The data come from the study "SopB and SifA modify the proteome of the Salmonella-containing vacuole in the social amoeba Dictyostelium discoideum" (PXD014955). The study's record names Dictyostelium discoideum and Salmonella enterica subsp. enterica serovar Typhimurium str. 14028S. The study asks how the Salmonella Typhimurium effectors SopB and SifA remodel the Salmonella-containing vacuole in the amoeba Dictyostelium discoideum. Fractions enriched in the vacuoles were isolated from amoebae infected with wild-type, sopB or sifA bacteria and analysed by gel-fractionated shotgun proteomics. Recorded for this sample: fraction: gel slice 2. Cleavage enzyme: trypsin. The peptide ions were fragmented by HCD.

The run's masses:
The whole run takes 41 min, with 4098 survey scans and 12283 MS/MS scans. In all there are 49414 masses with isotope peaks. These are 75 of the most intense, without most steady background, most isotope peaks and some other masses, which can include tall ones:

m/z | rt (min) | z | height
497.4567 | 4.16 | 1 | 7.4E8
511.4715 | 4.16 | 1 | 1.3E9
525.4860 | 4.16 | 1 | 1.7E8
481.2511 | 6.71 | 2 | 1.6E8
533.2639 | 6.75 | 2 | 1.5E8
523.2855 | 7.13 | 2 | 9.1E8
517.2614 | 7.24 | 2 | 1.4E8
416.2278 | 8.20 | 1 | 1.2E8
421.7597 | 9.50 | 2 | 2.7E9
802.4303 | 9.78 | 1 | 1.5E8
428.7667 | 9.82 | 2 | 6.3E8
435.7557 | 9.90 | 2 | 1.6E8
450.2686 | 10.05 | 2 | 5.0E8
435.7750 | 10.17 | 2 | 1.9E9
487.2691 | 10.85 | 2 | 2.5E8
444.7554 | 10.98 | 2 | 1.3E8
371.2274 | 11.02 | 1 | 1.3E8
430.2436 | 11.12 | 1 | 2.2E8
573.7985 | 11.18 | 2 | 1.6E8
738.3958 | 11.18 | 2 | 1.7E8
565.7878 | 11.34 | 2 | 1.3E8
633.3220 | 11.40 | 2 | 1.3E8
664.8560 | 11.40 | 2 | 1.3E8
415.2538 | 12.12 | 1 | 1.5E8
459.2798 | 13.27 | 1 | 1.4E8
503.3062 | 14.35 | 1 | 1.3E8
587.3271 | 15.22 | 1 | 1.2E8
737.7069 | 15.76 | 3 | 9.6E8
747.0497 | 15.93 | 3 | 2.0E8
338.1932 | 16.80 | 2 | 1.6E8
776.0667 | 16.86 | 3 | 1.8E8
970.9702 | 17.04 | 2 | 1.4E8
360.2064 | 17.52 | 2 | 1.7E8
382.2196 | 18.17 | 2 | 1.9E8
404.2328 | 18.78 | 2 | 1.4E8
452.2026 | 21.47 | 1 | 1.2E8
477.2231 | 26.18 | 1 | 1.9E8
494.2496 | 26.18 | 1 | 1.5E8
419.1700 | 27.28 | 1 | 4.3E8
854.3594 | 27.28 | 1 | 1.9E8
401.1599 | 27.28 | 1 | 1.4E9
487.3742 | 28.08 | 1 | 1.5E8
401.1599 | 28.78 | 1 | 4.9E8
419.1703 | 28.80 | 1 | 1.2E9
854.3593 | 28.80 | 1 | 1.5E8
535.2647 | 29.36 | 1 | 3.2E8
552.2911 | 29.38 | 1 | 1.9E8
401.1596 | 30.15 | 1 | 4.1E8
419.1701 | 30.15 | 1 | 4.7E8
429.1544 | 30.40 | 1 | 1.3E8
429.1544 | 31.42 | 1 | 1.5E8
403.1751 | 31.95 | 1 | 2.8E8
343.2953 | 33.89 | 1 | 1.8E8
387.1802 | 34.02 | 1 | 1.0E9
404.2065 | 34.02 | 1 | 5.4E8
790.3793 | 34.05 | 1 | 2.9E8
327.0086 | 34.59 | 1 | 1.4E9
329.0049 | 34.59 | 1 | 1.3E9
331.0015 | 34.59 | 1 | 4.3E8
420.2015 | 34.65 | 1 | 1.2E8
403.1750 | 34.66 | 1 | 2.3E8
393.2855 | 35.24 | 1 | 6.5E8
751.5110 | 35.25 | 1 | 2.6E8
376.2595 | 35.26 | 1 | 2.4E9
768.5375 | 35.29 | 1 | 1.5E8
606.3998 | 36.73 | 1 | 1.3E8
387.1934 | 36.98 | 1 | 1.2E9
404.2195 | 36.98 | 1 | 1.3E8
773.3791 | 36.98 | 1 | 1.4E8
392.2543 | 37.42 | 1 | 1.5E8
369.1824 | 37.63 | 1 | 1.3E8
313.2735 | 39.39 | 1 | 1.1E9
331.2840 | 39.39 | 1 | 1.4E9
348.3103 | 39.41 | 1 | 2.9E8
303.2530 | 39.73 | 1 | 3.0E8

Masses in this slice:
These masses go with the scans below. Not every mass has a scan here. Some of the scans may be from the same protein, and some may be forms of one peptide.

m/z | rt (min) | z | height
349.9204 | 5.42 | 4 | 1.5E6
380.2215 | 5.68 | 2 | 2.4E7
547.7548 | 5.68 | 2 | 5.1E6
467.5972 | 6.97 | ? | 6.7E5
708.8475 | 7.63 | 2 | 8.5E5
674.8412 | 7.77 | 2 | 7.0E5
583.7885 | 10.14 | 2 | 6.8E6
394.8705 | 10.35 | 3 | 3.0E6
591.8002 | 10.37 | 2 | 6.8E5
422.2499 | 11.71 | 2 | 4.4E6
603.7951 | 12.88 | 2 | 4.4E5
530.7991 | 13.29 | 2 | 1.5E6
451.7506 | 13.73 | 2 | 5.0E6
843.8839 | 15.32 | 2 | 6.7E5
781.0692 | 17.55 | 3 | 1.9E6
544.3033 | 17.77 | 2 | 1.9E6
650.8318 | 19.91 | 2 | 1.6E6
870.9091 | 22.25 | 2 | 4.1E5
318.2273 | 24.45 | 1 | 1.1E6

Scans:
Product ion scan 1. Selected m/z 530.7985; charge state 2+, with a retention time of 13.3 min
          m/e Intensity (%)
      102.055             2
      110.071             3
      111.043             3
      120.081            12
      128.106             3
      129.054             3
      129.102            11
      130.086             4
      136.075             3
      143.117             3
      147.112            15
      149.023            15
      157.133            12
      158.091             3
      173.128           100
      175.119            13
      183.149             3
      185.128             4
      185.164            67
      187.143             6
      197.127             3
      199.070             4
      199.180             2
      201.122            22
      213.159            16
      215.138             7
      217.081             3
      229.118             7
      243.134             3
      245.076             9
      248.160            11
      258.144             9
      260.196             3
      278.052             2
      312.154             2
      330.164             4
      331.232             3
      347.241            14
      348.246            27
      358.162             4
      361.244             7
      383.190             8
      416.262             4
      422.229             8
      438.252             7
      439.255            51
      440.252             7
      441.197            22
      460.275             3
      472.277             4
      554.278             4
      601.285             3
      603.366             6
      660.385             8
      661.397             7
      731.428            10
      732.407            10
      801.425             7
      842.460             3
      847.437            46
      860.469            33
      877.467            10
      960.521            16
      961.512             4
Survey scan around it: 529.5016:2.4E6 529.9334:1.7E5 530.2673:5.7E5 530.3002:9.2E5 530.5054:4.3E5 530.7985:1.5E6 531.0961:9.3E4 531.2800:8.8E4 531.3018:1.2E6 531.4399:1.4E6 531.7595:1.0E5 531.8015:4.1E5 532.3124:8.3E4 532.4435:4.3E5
First choice: SIEASLQ(+0.98)AIK
Confidence: 0.99
Source protein: Large ribosomal subunit protein uL3 (rpl3, P34113)
Peaks accounted for:
mz,ion
173.128,a(2)
860.469,y(8)
201.122,b(2)
147.112,y(1)
129.102,y(1)-H2O
731.428,y(7)
660.385,y(6)
422.229,y(8)-NH3^2
383.190,b(4)-H2O
330.164,b(3)
130.086,y(1)-NH3
260.196,y(2)
460.275,y(4)
842.460,y(8)-H2O
331.232,y(3)
102.055,E immonium
312.154,b(3)-H2O

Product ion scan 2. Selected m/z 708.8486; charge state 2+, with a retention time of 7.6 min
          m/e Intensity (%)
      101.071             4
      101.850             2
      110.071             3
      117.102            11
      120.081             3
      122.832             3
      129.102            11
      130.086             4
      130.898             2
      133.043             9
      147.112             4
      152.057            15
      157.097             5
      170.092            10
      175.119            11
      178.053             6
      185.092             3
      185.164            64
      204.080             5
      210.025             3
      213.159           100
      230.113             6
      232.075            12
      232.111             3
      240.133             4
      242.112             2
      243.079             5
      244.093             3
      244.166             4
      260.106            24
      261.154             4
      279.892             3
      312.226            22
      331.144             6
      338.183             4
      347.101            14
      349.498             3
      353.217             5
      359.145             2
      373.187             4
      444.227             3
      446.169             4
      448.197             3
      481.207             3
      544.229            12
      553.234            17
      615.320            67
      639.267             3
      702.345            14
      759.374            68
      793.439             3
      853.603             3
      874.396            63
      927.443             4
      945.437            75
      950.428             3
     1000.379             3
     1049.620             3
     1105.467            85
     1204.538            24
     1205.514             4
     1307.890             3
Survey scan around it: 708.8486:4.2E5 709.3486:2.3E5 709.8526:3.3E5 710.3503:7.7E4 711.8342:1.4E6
First choice: VLVC(+57.02)ADGSPSNAAR
Confidence: 0.99
Source protein: Conditioned medium factor receptor 1 (cmfB, Q9U641)
Peaks accounted for:
mz,ion
213.159,b(2)
1105.467,y(11)
945.437,y(10)
759.374,y(8)
615.320,y(6)
185.164,a(2)
874.396,y(9)
260.106,internal VC(+57.02)
1204.538,y(12)
312.226,b(3)
553.234,y(11)^2
702.345,y(7)
347.101,internal C(+57.02)AD
232.075,internal C(+57.02)A
544.229,y(11)-H2O^2
175.119,y(1)
133.043,C(cam) immonium
331.144,internal VC(+57.02)A
157.097,internal SP-CO
204.080,internal C(+57.02)A-CO
373.187,internal LVC(+57.02)
446.169,internal VC(+57.02)AD
185.092,internal SP
444.227,internal LVC(+57.02)A
232.111,internal VC(+57.02)-CO
244.093,internal ADG
242.112,internal GSP

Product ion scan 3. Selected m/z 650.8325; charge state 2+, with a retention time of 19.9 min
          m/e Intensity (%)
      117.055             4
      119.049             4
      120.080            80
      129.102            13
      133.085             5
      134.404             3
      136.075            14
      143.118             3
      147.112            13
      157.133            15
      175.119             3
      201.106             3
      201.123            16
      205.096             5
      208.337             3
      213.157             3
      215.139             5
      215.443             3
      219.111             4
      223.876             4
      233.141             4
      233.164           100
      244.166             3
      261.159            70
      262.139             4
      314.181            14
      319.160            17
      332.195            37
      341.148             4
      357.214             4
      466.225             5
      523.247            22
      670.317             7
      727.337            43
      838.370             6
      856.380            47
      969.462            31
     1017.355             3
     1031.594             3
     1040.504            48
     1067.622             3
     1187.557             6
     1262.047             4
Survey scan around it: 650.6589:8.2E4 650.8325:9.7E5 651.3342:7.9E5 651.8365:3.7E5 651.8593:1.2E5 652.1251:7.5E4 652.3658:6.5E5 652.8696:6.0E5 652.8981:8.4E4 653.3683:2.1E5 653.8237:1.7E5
First choice: LFAIEGFGFGDK
Confidence: 0.99
Source protein: Seven transmembrane domain protein (DDB_G0286487, Q54LQ7)
Peaks accounted for:
mz,ion
233.164,a(2)
120.080,F immonium
261.159,b(2)
1040.504,y(10)
856.380,y(8)
727.337,y(7)
332.195,b(3)
969.462,y(9)
523.247,y(5)
319.160,y(3)
147.112,y(1)
129.102,y(1)-H2O
670.317,y(6)
838.370,y(8)-H2O
1187.557,y(11)
466.225,y(4)
205.096,internal GF
262.139,y(2)
219.111,internal FA

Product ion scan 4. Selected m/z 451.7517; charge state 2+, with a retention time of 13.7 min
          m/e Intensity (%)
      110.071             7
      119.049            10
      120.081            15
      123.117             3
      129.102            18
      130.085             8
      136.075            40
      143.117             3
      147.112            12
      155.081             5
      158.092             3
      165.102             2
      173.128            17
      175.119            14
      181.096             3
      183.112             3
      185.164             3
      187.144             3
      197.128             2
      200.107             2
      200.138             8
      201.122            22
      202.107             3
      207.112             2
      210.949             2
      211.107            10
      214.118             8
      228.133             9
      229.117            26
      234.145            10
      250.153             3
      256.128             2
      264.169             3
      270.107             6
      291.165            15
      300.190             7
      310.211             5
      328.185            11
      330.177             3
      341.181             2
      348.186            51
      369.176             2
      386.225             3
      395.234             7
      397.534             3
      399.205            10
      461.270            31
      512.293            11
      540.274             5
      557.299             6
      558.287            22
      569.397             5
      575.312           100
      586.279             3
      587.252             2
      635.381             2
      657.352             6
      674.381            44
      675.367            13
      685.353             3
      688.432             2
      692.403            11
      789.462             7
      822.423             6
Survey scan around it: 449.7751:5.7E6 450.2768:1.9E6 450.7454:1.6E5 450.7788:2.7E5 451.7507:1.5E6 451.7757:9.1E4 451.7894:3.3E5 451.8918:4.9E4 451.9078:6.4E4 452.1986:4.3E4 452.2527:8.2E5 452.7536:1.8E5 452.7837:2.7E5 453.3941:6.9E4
First choice: DIVLNNSK
Confidence: 0.45
Alternatives: DIVNLNSK (0.30)
These differ by one swap of neighbours.
Source protein: SNF2-related domain-containing protein (DDB_G0286219, Q54M42), if the peptide is right
Peaks accounted for, taking the likeliest candidate:
mz,ion
575.312,y(5)
348.186,y(3)
674.381,y(6)
229.117,b(2)
201.122,a(2)
558.287,y(5)-NH3
129.102,y(1)-H2O
147.112,y(1)
328.185,b(3)
211.107,b(2)-H2O
234.145,y(2)
228.133,internal LN
200.138,internal LN-CO
130.085,y(1)-NH3
300.190,a(3)
657.352,y(6)-NH3
557.299,y(5)-H2O
330.177,y(3)-H2O

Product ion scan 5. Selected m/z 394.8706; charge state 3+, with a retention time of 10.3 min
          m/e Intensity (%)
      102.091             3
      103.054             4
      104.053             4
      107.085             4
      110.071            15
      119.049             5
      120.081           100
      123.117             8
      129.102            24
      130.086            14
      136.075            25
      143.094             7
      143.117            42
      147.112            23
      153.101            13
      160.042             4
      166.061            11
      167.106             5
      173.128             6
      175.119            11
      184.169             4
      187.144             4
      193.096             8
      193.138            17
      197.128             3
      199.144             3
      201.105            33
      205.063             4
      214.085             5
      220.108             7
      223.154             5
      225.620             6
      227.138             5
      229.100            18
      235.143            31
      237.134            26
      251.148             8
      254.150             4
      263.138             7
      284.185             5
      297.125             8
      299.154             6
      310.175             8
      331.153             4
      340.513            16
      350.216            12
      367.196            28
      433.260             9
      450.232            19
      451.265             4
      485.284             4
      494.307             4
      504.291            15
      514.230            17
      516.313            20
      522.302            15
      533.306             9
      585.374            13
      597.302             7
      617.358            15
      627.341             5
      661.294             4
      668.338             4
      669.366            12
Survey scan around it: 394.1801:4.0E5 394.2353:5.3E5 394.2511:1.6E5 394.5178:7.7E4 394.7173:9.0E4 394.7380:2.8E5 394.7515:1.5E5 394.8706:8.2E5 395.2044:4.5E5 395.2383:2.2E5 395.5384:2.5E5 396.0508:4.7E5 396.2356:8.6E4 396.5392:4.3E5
First choice: VHLTAFM(+15.99)GYK
Confidence: 0.99
Source protein: Large ribosomal subunit protein uL3 (rpl3, P34113)
Peaks accounted for:
mz,ion
120.081,F immonium
367.196,y(3)
237.134,b(2)
136.075,Y immonium
129.102,y(1)-H2O
147.112,y(1)
450.232,y(4)-CH4SO
514.230,y(4)
504.291,b(5)-H2O
110.071,H immonium
522.302,b(5)
130.086,y(1)-NH3
669.366,b(6)
350.216,b(3)
251.148,internal HL
310.175,y(2)
597.302,y(5)-CH4SO
299.154,y(5)-CH4SO^2
223.154,internal HL-CO
661.294,y(5)
331.153,y(5)^2
451.265,b(4)
494.307,a(5)
668.338,y(6)-CH4SO
104.053,M immonium
205.063,internal M(+15.99)G

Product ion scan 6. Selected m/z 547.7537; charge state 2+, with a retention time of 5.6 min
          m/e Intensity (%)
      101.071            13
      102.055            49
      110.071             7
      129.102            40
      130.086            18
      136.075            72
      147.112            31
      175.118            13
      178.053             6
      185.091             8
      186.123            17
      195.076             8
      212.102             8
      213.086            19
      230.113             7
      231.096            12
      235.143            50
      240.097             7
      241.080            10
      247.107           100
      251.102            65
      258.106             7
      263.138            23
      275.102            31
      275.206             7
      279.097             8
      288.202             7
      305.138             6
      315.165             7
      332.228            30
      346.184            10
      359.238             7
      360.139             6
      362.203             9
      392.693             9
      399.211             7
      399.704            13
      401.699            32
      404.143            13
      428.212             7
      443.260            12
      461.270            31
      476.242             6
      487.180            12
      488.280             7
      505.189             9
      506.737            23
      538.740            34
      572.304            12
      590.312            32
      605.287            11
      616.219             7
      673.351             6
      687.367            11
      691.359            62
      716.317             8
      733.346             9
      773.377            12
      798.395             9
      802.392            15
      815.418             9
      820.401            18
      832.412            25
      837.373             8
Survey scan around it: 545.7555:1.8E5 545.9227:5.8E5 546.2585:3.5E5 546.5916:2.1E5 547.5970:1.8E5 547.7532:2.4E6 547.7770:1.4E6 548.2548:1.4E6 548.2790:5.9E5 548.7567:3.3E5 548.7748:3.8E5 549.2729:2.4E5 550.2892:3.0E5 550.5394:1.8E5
First choice: (-17.03)-QYETEEGKK
Confidence: 0.99
Source protein: Large ribosomal subunit protein uL3 (rpl3, P34113)
Peaks accounted for:
mz,ion
247.107,a(2)
136.075,Y immonium
691.359,y(6)
102.055,E immonium
129.102,y(1)-H2O
590.312,y(5)
401.699,y(7)-H2O^2
147.112,y(1)
461.270,y(4)
275.102,b(2)
332.228,y(3)
213.086,internal ET-H2O
820.401,y(7)
130.086,y(1)-NH3
186.123,internal GK
802.392,y(7)-H2O
101.071,Q immonium
404.143,b(3)
572.304,y(5)-H2O
443.260,y(4)-H2O
231.096,internal ET
487.180,b(4)-H2O
346.184,y(6)^2
505.189,b(4)
315.165,internal EGK
275.206,y(2)
616.219,b(5)-H2O
360.139,internal ETE
673.351,y(6)-H2O

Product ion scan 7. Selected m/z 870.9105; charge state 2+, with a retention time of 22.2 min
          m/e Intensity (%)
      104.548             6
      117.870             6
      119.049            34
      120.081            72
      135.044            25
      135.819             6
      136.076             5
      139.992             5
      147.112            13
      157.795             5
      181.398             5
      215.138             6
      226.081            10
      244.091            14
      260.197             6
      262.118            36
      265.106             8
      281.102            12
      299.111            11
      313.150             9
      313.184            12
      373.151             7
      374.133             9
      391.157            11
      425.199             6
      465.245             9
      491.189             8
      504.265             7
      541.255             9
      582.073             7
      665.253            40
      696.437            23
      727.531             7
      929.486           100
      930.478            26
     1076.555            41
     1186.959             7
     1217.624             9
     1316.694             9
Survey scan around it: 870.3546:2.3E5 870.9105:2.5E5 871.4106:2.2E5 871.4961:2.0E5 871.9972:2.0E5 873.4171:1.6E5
First choice: (-17.03)-QYFNEFPNTLDEIK
Confidence: 0.65
Source protein: 5'-3' exoribonuclease (xrn1, Q75JF5), if the peptide is right
Peaks accounted for:
mz,ion
929.486,y(8)
120.081,F immonium
1076.555,y(9)
665.253,b(5)
262.118,internal FN
244.091,internal NE
147.112,y(1)
391.157,internal FNE
226.081,internal NE-H2O
541.255,internal PNTLD
313.150,internal PNT
465.245,y(8)^2
373.151,internal FNE-H2O
504.265,y(4)
215.138,internal TL
260.197,y(2)
136.076,Y immonium

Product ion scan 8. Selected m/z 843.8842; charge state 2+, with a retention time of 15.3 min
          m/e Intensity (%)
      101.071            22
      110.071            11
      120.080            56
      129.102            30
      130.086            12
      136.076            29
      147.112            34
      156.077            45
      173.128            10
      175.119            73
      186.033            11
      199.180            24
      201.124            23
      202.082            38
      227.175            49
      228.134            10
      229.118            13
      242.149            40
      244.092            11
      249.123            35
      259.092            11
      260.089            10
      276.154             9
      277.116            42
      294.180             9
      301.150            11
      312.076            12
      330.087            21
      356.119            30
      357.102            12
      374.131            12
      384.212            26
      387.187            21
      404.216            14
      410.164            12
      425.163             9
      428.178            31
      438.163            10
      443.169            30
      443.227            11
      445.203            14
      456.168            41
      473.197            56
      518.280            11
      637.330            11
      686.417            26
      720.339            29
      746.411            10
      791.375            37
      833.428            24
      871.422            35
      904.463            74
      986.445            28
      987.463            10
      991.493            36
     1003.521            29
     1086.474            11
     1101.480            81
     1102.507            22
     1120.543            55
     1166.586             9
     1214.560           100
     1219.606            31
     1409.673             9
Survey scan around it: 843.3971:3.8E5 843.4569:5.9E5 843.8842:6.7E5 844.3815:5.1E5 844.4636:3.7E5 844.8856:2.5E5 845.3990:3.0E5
First choice: GDSNVIDDSFSQQFK
Confidence: 0.99
Source protein: Seven transmembrane domain protein (DDB_G0286487, Q54LQ7)
Peaks accounted for:
mz,ion
1214.560,y(10)
1101.480,y(9)
473.197,b(5)
120.080,F immonium
456.168,b(5)-NH3
871.422,y(7)
147.112,y(1)
129.102,y(1)-H2O
356.119,b(4)-H2O
986.445,y(8)
101.071,Q immonium
445.203,a(5)
357.102,b(4)-NH3
374.131,b(4)
130.086,y(1)-NH3
637.330,y(5)
301.150,internal SNV
260.089,b(3)
294.180,y(2)
1409.673,y(12)-H2O

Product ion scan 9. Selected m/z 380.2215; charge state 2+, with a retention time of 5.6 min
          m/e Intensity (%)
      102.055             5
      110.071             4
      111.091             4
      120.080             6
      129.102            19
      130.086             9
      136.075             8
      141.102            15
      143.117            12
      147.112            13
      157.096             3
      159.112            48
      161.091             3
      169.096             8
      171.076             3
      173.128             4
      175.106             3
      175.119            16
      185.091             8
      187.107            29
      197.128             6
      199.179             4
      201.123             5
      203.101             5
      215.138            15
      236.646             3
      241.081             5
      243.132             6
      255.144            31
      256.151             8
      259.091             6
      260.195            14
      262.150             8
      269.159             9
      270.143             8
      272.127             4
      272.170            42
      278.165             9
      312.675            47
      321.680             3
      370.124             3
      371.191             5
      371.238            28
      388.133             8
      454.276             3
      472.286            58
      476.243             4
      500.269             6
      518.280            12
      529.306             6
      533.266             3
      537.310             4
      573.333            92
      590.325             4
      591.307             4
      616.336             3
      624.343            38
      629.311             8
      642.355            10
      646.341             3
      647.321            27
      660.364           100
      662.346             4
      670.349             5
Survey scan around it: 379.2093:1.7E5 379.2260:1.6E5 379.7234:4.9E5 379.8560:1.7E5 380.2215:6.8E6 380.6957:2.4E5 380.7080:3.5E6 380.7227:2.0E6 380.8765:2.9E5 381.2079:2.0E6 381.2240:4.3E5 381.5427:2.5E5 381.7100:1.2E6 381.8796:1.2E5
First choice: VSTTVPR
Confidence: 0.99
Source protein: Large ribosomal subunit protein uL3 (rpl3, P34113)
Peaks accounted for:
mz,ion
660.364,y(6)
573.333,y(5)
472.286,y(4)
159.112,a(2)
272.170,y(2)
255.144,y(2)-NH3
187.107,b(2)
371.238,y(3)
175.119,y(1)
642.355,y(6)-H2O
278.165,y(5)-H2O^2
169.096,b(2)-H2O
270.143,b(3)-H2O
185.091,internal TT-H2O
197.128,internal VP
201.123,internal TV
203.101,internal TT
371.191,b(4)-H2O
173.128,internal TV-CO
454.276,y(4)-H2O
321.680,y(6)-H2O^2
175.106,internal TT-CO
236.646,y(4)^2

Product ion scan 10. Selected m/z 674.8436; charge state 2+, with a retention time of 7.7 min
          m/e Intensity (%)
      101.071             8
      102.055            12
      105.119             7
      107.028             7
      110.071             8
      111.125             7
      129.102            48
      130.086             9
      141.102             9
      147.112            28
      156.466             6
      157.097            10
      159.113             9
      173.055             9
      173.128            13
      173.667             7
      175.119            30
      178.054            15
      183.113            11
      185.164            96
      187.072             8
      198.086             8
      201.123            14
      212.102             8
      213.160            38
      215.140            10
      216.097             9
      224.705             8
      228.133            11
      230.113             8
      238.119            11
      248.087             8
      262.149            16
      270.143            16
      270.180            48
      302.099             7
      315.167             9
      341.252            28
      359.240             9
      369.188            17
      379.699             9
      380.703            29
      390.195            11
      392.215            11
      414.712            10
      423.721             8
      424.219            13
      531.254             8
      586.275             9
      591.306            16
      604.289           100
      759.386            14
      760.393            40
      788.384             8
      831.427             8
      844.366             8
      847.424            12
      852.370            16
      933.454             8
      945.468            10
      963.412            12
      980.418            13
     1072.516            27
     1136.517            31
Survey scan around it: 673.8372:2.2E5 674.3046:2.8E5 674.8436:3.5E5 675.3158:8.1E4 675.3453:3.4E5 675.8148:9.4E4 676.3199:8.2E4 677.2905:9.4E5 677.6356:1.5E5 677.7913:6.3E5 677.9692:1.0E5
First choice: LVGVQTM(+15.99)PN(+0.98)GSTK
Confidence: 0.95
Source protein: 5'-3' exoribonuclease (xrn1, Q75JF5)
Peaks accounted for:
mz,ion
604.289,y(6)
185.164,a(2)
270.180,b(3)
129.102,y(1)-H2O
213.160,b(2)
1136.517,y(11)
147.112,y(1)
1072.516,y(11)-CH4SO
852.370,y(8)
980.418,y(9)
963.412,y(9)-NH3
392.215,y(4)
130.086,y(1)-NH3
586.275,y(6)-H2O
101.071,Q immonium
531.254,y(10)-H2O^2

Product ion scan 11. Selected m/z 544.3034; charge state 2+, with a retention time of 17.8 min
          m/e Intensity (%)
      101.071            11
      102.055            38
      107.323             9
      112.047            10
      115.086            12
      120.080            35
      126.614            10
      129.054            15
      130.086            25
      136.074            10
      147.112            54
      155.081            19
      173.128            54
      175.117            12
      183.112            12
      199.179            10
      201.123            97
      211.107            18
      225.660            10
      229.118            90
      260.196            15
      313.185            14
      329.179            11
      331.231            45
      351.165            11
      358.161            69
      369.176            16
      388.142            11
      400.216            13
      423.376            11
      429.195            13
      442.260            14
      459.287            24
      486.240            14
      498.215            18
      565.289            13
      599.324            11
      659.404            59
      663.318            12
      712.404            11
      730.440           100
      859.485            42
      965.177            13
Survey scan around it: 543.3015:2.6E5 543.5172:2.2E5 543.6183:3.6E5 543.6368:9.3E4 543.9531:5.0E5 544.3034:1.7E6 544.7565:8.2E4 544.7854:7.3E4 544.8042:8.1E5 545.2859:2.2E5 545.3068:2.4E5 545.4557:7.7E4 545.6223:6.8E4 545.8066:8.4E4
Relative to scan 1, the neutral mass is about 27.01 Da heavier. Shared peaks include scan 1's y(1), y(2) and y(3).
First choice: (+27.99)-SIEASLQAIK
Confidence: 0.85
Source protein: Large ribosomal subunit protein uL3 (rpl3, P34113)
Peaks accounted for:
mz,ion
730.440,y(7)
201.123,a(2)
229.118,b(2)
358.161,b(3)
659.404,y(6)
147.112,y(1)
331.231,y(3)
859.485,y(8)
102.055,E immonium
130.086,y(1)-NH3
459.287,y(4)
498.215,b(5)-H2O
211.107,b(2)-H2O
260.196,y(2)
442.260,y(4)-NH3
313.185,internal LQA
429.195,b(4)
400.216,internal ASLQ
101.071,Q immonium
329.179,internal SLQ

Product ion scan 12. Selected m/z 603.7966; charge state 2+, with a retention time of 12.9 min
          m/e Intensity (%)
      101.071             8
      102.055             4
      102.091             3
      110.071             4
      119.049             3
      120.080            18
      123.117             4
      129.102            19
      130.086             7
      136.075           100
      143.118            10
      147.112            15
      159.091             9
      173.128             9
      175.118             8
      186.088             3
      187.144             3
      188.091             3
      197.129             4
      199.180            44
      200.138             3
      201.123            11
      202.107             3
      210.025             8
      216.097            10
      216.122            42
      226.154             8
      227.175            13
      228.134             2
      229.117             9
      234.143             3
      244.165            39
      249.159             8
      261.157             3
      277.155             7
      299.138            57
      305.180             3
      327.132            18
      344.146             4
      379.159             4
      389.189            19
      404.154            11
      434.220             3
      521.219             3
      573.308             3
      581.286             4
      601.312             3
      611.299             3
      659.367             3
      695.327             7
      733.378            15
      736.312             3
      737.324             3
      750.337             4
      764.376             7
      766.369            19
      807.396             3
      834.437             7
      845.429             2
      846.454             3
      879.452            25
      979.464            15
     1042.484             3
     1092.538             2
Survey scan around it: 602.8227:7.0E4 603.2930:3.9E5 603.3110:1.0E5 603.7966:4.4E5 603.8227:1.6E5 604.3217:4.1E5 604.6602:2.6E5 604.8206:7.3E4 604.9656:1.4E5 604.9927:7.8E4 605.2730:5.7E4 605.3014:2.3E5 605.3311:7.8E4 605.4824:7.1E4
First choice: YYLANFEASK via the M+1 peak
Confidence: 0.99
Source protein: Equilibrative nucleoside transporter family protein (DDB_G0283439, Q54R17)
Peaks accounted for:
mz,ion
136.075,Y immonium
299.138,a(2)
879.452,y(8)
129.102,y(1)-H2O
766.369,y(7)
120.080,F immonium
327.132,b(2)
147.112,y(1)
249.159,internal YL-CO
695.327,y(6)
277.155,internal YL
130.086,y(1)-NH3
581.286,y(5)
102.055,E immonium
186.088,internal AN
234.143,y(2)
434.220,y(4)
305.180,y(3)

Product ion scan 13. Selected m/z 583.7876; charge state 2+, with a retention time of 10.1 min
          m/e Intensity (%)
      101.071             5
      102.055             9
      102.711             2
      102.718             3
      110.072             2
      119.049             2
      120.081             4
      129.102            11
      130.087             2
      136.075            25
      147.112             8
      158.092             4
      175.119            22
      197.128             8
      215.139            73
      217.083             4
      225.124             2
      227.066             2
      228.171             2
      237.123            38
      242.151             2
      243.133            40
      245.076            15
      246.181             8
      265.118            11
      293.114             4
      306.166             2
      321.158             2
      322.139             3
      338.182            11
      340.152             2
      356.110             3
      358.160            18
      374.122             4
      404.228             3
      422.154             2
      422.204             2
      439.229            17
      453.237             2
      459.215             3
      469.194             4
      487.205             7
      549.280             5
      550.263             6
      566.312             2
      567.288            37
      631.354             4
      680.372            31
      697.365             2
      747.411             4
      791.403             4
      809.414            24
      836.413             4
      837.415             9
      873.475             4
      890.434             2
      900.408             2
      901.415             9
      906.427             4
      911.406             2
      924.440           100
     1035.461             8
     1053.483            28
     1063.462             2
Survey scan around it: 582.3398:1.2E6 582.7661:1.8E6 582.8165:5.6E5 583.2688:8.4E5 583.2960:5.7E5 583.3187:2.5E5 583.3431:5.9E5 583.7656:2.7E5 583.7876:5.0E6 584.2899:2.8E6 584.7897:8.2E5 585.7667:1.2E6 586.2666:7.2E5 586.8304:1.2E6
First choice: LEDNYTGLNK
Confidence: 0.45
Alternatives: LENDYTGLNK (0.10)
These differ by one swap of neighbours.
Peaks accounted for, taking the likeliest candidate:
mz,ion
924.440,y(8)
215.139,a(2)
243.133,b(2)
237.123,internal YT-CO
1053.483,y(9)
136.075,Y immonium
809.414,y(7)
358.160,b(3)
245.076,internal ED
129.102,y(1)-H2O
265.118,internal YT
102.055,E immonium
147.112,y(1)
791.403,y(7)-H2O
217.083,internal ED-CO
322.139,internal YTG
130.087,y(1)-NH3
227.066,internal ED-H2O
225.124,b(2)-H2O
340.152,b(3)-H2O

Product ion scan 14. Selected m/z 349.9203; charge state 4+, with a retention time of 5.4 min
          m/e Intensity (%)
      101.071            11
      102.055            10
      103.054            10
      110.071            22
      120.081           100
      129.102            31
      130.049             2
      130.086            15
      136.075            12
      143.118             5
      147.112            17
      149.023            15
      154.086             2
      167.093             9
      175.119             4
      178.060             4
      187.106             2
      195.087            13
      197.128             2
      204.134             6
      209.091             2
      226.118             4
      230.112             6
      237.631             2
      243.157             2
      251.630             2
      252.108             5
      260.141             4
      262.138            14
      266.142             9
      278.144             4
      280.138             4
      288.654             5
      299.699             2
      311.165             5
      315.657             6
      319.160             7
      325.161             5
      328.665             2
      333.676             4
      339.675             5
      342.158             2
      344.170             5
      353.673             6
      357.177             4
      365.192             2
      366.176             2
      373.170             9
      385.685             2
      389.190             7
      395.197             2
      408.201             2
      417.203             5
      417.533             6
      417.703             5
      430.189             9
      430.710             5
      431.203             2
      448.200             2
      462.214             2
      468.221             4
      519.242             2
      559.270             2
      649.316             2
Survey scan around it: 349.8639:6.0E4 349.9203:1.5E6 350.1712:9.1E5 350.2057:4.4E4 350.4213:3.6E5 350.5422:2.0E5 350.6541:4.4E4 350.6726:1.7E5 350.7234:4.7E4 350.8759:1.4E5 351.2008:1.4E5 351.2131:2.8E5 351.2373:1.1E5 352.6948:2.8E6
First choice: FGHGLHQTAE(+57.02)DK
Confidence: 0.35
Alternatives: FGHGLHQTAED(+57.02)K (0.20); (+57.02)-FGHGLHQTAEDK (0.05); FGHGLH(+57.02)QTAEDK (0.05)
Too few site-determining ions to place the modification firmly.
Source protein: Large ribosomal subunit protein uL3 (rpl3, P34113), if the peptide is right
Peaks accounted for, taking the likeliest candidate:
mz,ion
120.081,F immonium
129.102,y(1)-H2O
110.071,H immonium
147.112,y(1)
130.086,y(1)-NH3
262.138,y(2)
195.087,internal GH
101.071,Q immonium
167.093,internal GH-CO
430.189,y(3)-H2O
389.190,b(7)^2
230.112,internal QT
430.710,b(8)-H2O^2
417.203,y(11)^3
252.108,internal GHG
325.161,b(6)^2
431.203,b(8)-NH3^2
649.316,b(6)
519.242,y(4)
448.200,y(3)
365.192,internal GHGL
342.158,b(3)

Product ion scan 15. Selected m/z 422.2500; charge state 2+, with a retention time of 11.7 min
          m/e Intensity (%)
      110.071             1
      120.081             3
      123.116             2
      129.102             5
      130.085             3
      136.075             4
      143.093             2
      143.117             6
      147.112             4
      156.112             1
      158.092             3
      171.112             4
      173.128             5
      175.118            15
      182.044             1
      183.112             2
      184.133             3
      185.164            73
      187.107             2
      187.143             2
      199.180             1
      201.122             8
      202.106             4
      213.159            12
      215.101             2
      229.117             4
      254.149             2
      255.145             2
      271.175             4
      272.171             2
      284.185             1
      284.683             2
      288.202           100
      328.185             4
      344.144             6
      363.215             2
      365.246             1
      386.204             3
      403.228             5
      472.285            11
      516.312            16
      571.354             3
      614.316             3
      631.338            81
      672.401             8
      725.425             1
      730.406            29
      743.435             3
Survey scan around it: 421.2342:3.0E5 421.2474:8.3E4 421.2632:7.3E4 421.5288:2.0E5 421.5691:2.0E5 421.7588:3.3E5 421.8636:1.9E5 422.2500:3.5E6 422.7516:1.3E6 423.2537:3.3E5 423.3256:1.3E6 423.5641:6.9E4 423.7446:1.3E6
First choice: IVDLQAGK
Confidence: 0.50
Alternatives: LVIDDLR (0.40)
Another sequence also explains some of the peaks.
Source protein: Holin (JG555_07125, A0A7T8FJU1, Salmonella enterica), if the peptide is right
Peaks accounted for, taking the likeliest candidate:
mz,ion
631.338,y(6)
185.164,a(2)
730.406,y(7)
516.312,y(5)
213.159,b(2)
201.122,internal DL-CO
403.228,y(4)
129.102,y(1)-H2O
328.185,b(3)
229.117,internal DL
147.112,y(1)
386.204,y(4)-NH3
614.316,y(6)-NH3
130.085,y(1)-NH3
187.107,y(2)-NH3
215.101,internal VD

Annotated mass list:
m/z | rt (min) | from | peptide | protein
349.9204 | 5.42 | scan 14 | FGHGLHQTAE(+57.02)DK (only a guess) | rpl3, if the peptide is right
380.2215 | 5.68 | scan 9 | VSTTVPR | rpl3
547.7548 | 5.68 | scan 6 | (-17.03)-QYETEEGKK | rpl3
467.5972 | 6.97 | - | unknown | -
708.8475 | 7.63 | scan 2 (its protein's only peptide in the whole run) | VLVC(+57.02)ADGSPSNAAR | cmfB (rests on one peptide)
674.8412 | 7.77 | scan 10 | LVGVQTM(+15.99)PN(+0.98)GSTK | xrn1
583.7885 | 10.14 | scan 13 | LEDNYTGLNK (only a guess) | -
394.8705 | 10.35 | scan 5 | VHLTAFM(+15.99)GYK | rpl3
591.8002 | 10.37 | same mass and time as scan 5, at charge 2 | VHLTAFM(+15.99)GYK | rpl3
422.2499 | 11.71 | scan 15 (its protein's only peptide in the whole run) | IVDLQAGK (only a guess) | Holin (A0A7T8FJU1), if the peptide is right (rests on one peptide)
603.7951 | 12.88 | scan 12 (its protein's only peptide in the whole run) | YYLANFEASK via the M+1 peak | Equilibrative nucleoside transporter family protein (Q54R17) (rests on one peptide)
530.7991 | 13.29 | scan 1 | SIEASLQ(+0.98)AIK | rpl3
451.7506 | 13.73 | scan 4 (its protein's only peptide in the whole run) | DIVLNNSK (only a guess) | SNF2-related domain-containing protein (Q54M42), if the peptide is right (rests on one peptide)
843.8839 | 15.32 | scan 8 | GDSNVIDDSFSQQFK | Seven transmembrane domain protein (Q54LQ7)
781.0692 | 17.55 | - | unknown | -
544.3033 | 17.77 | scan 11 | (+27.99)-SIEASLQAIK | rpl3
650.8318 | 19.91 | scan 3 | LFAIEGFGFGDK | Seven transmembrane domain protein (Q54LQ7)
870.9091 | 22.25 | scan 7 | (-17.03)-QYFNEFPNTLDEIK (uncertain) | xrn1, if the peptide is right
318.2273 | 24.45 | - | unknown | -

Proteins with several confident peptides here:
- Scans 1, 5, 6, 9 and 11: 4 peptides of Large ribosomal subunit protein uL3 (rpl3, P34113). These scans cover residues 41-50, 137-155 and 263-269 of its 398 residues. Scan 14 may belong here too.
- Scans 3 and 8: 2 peptides of Seven transmembrane domain protein (DDB_G0286487, Q54LQ7). These scans cover residues 35-46 and 108-122 of its 449 residues.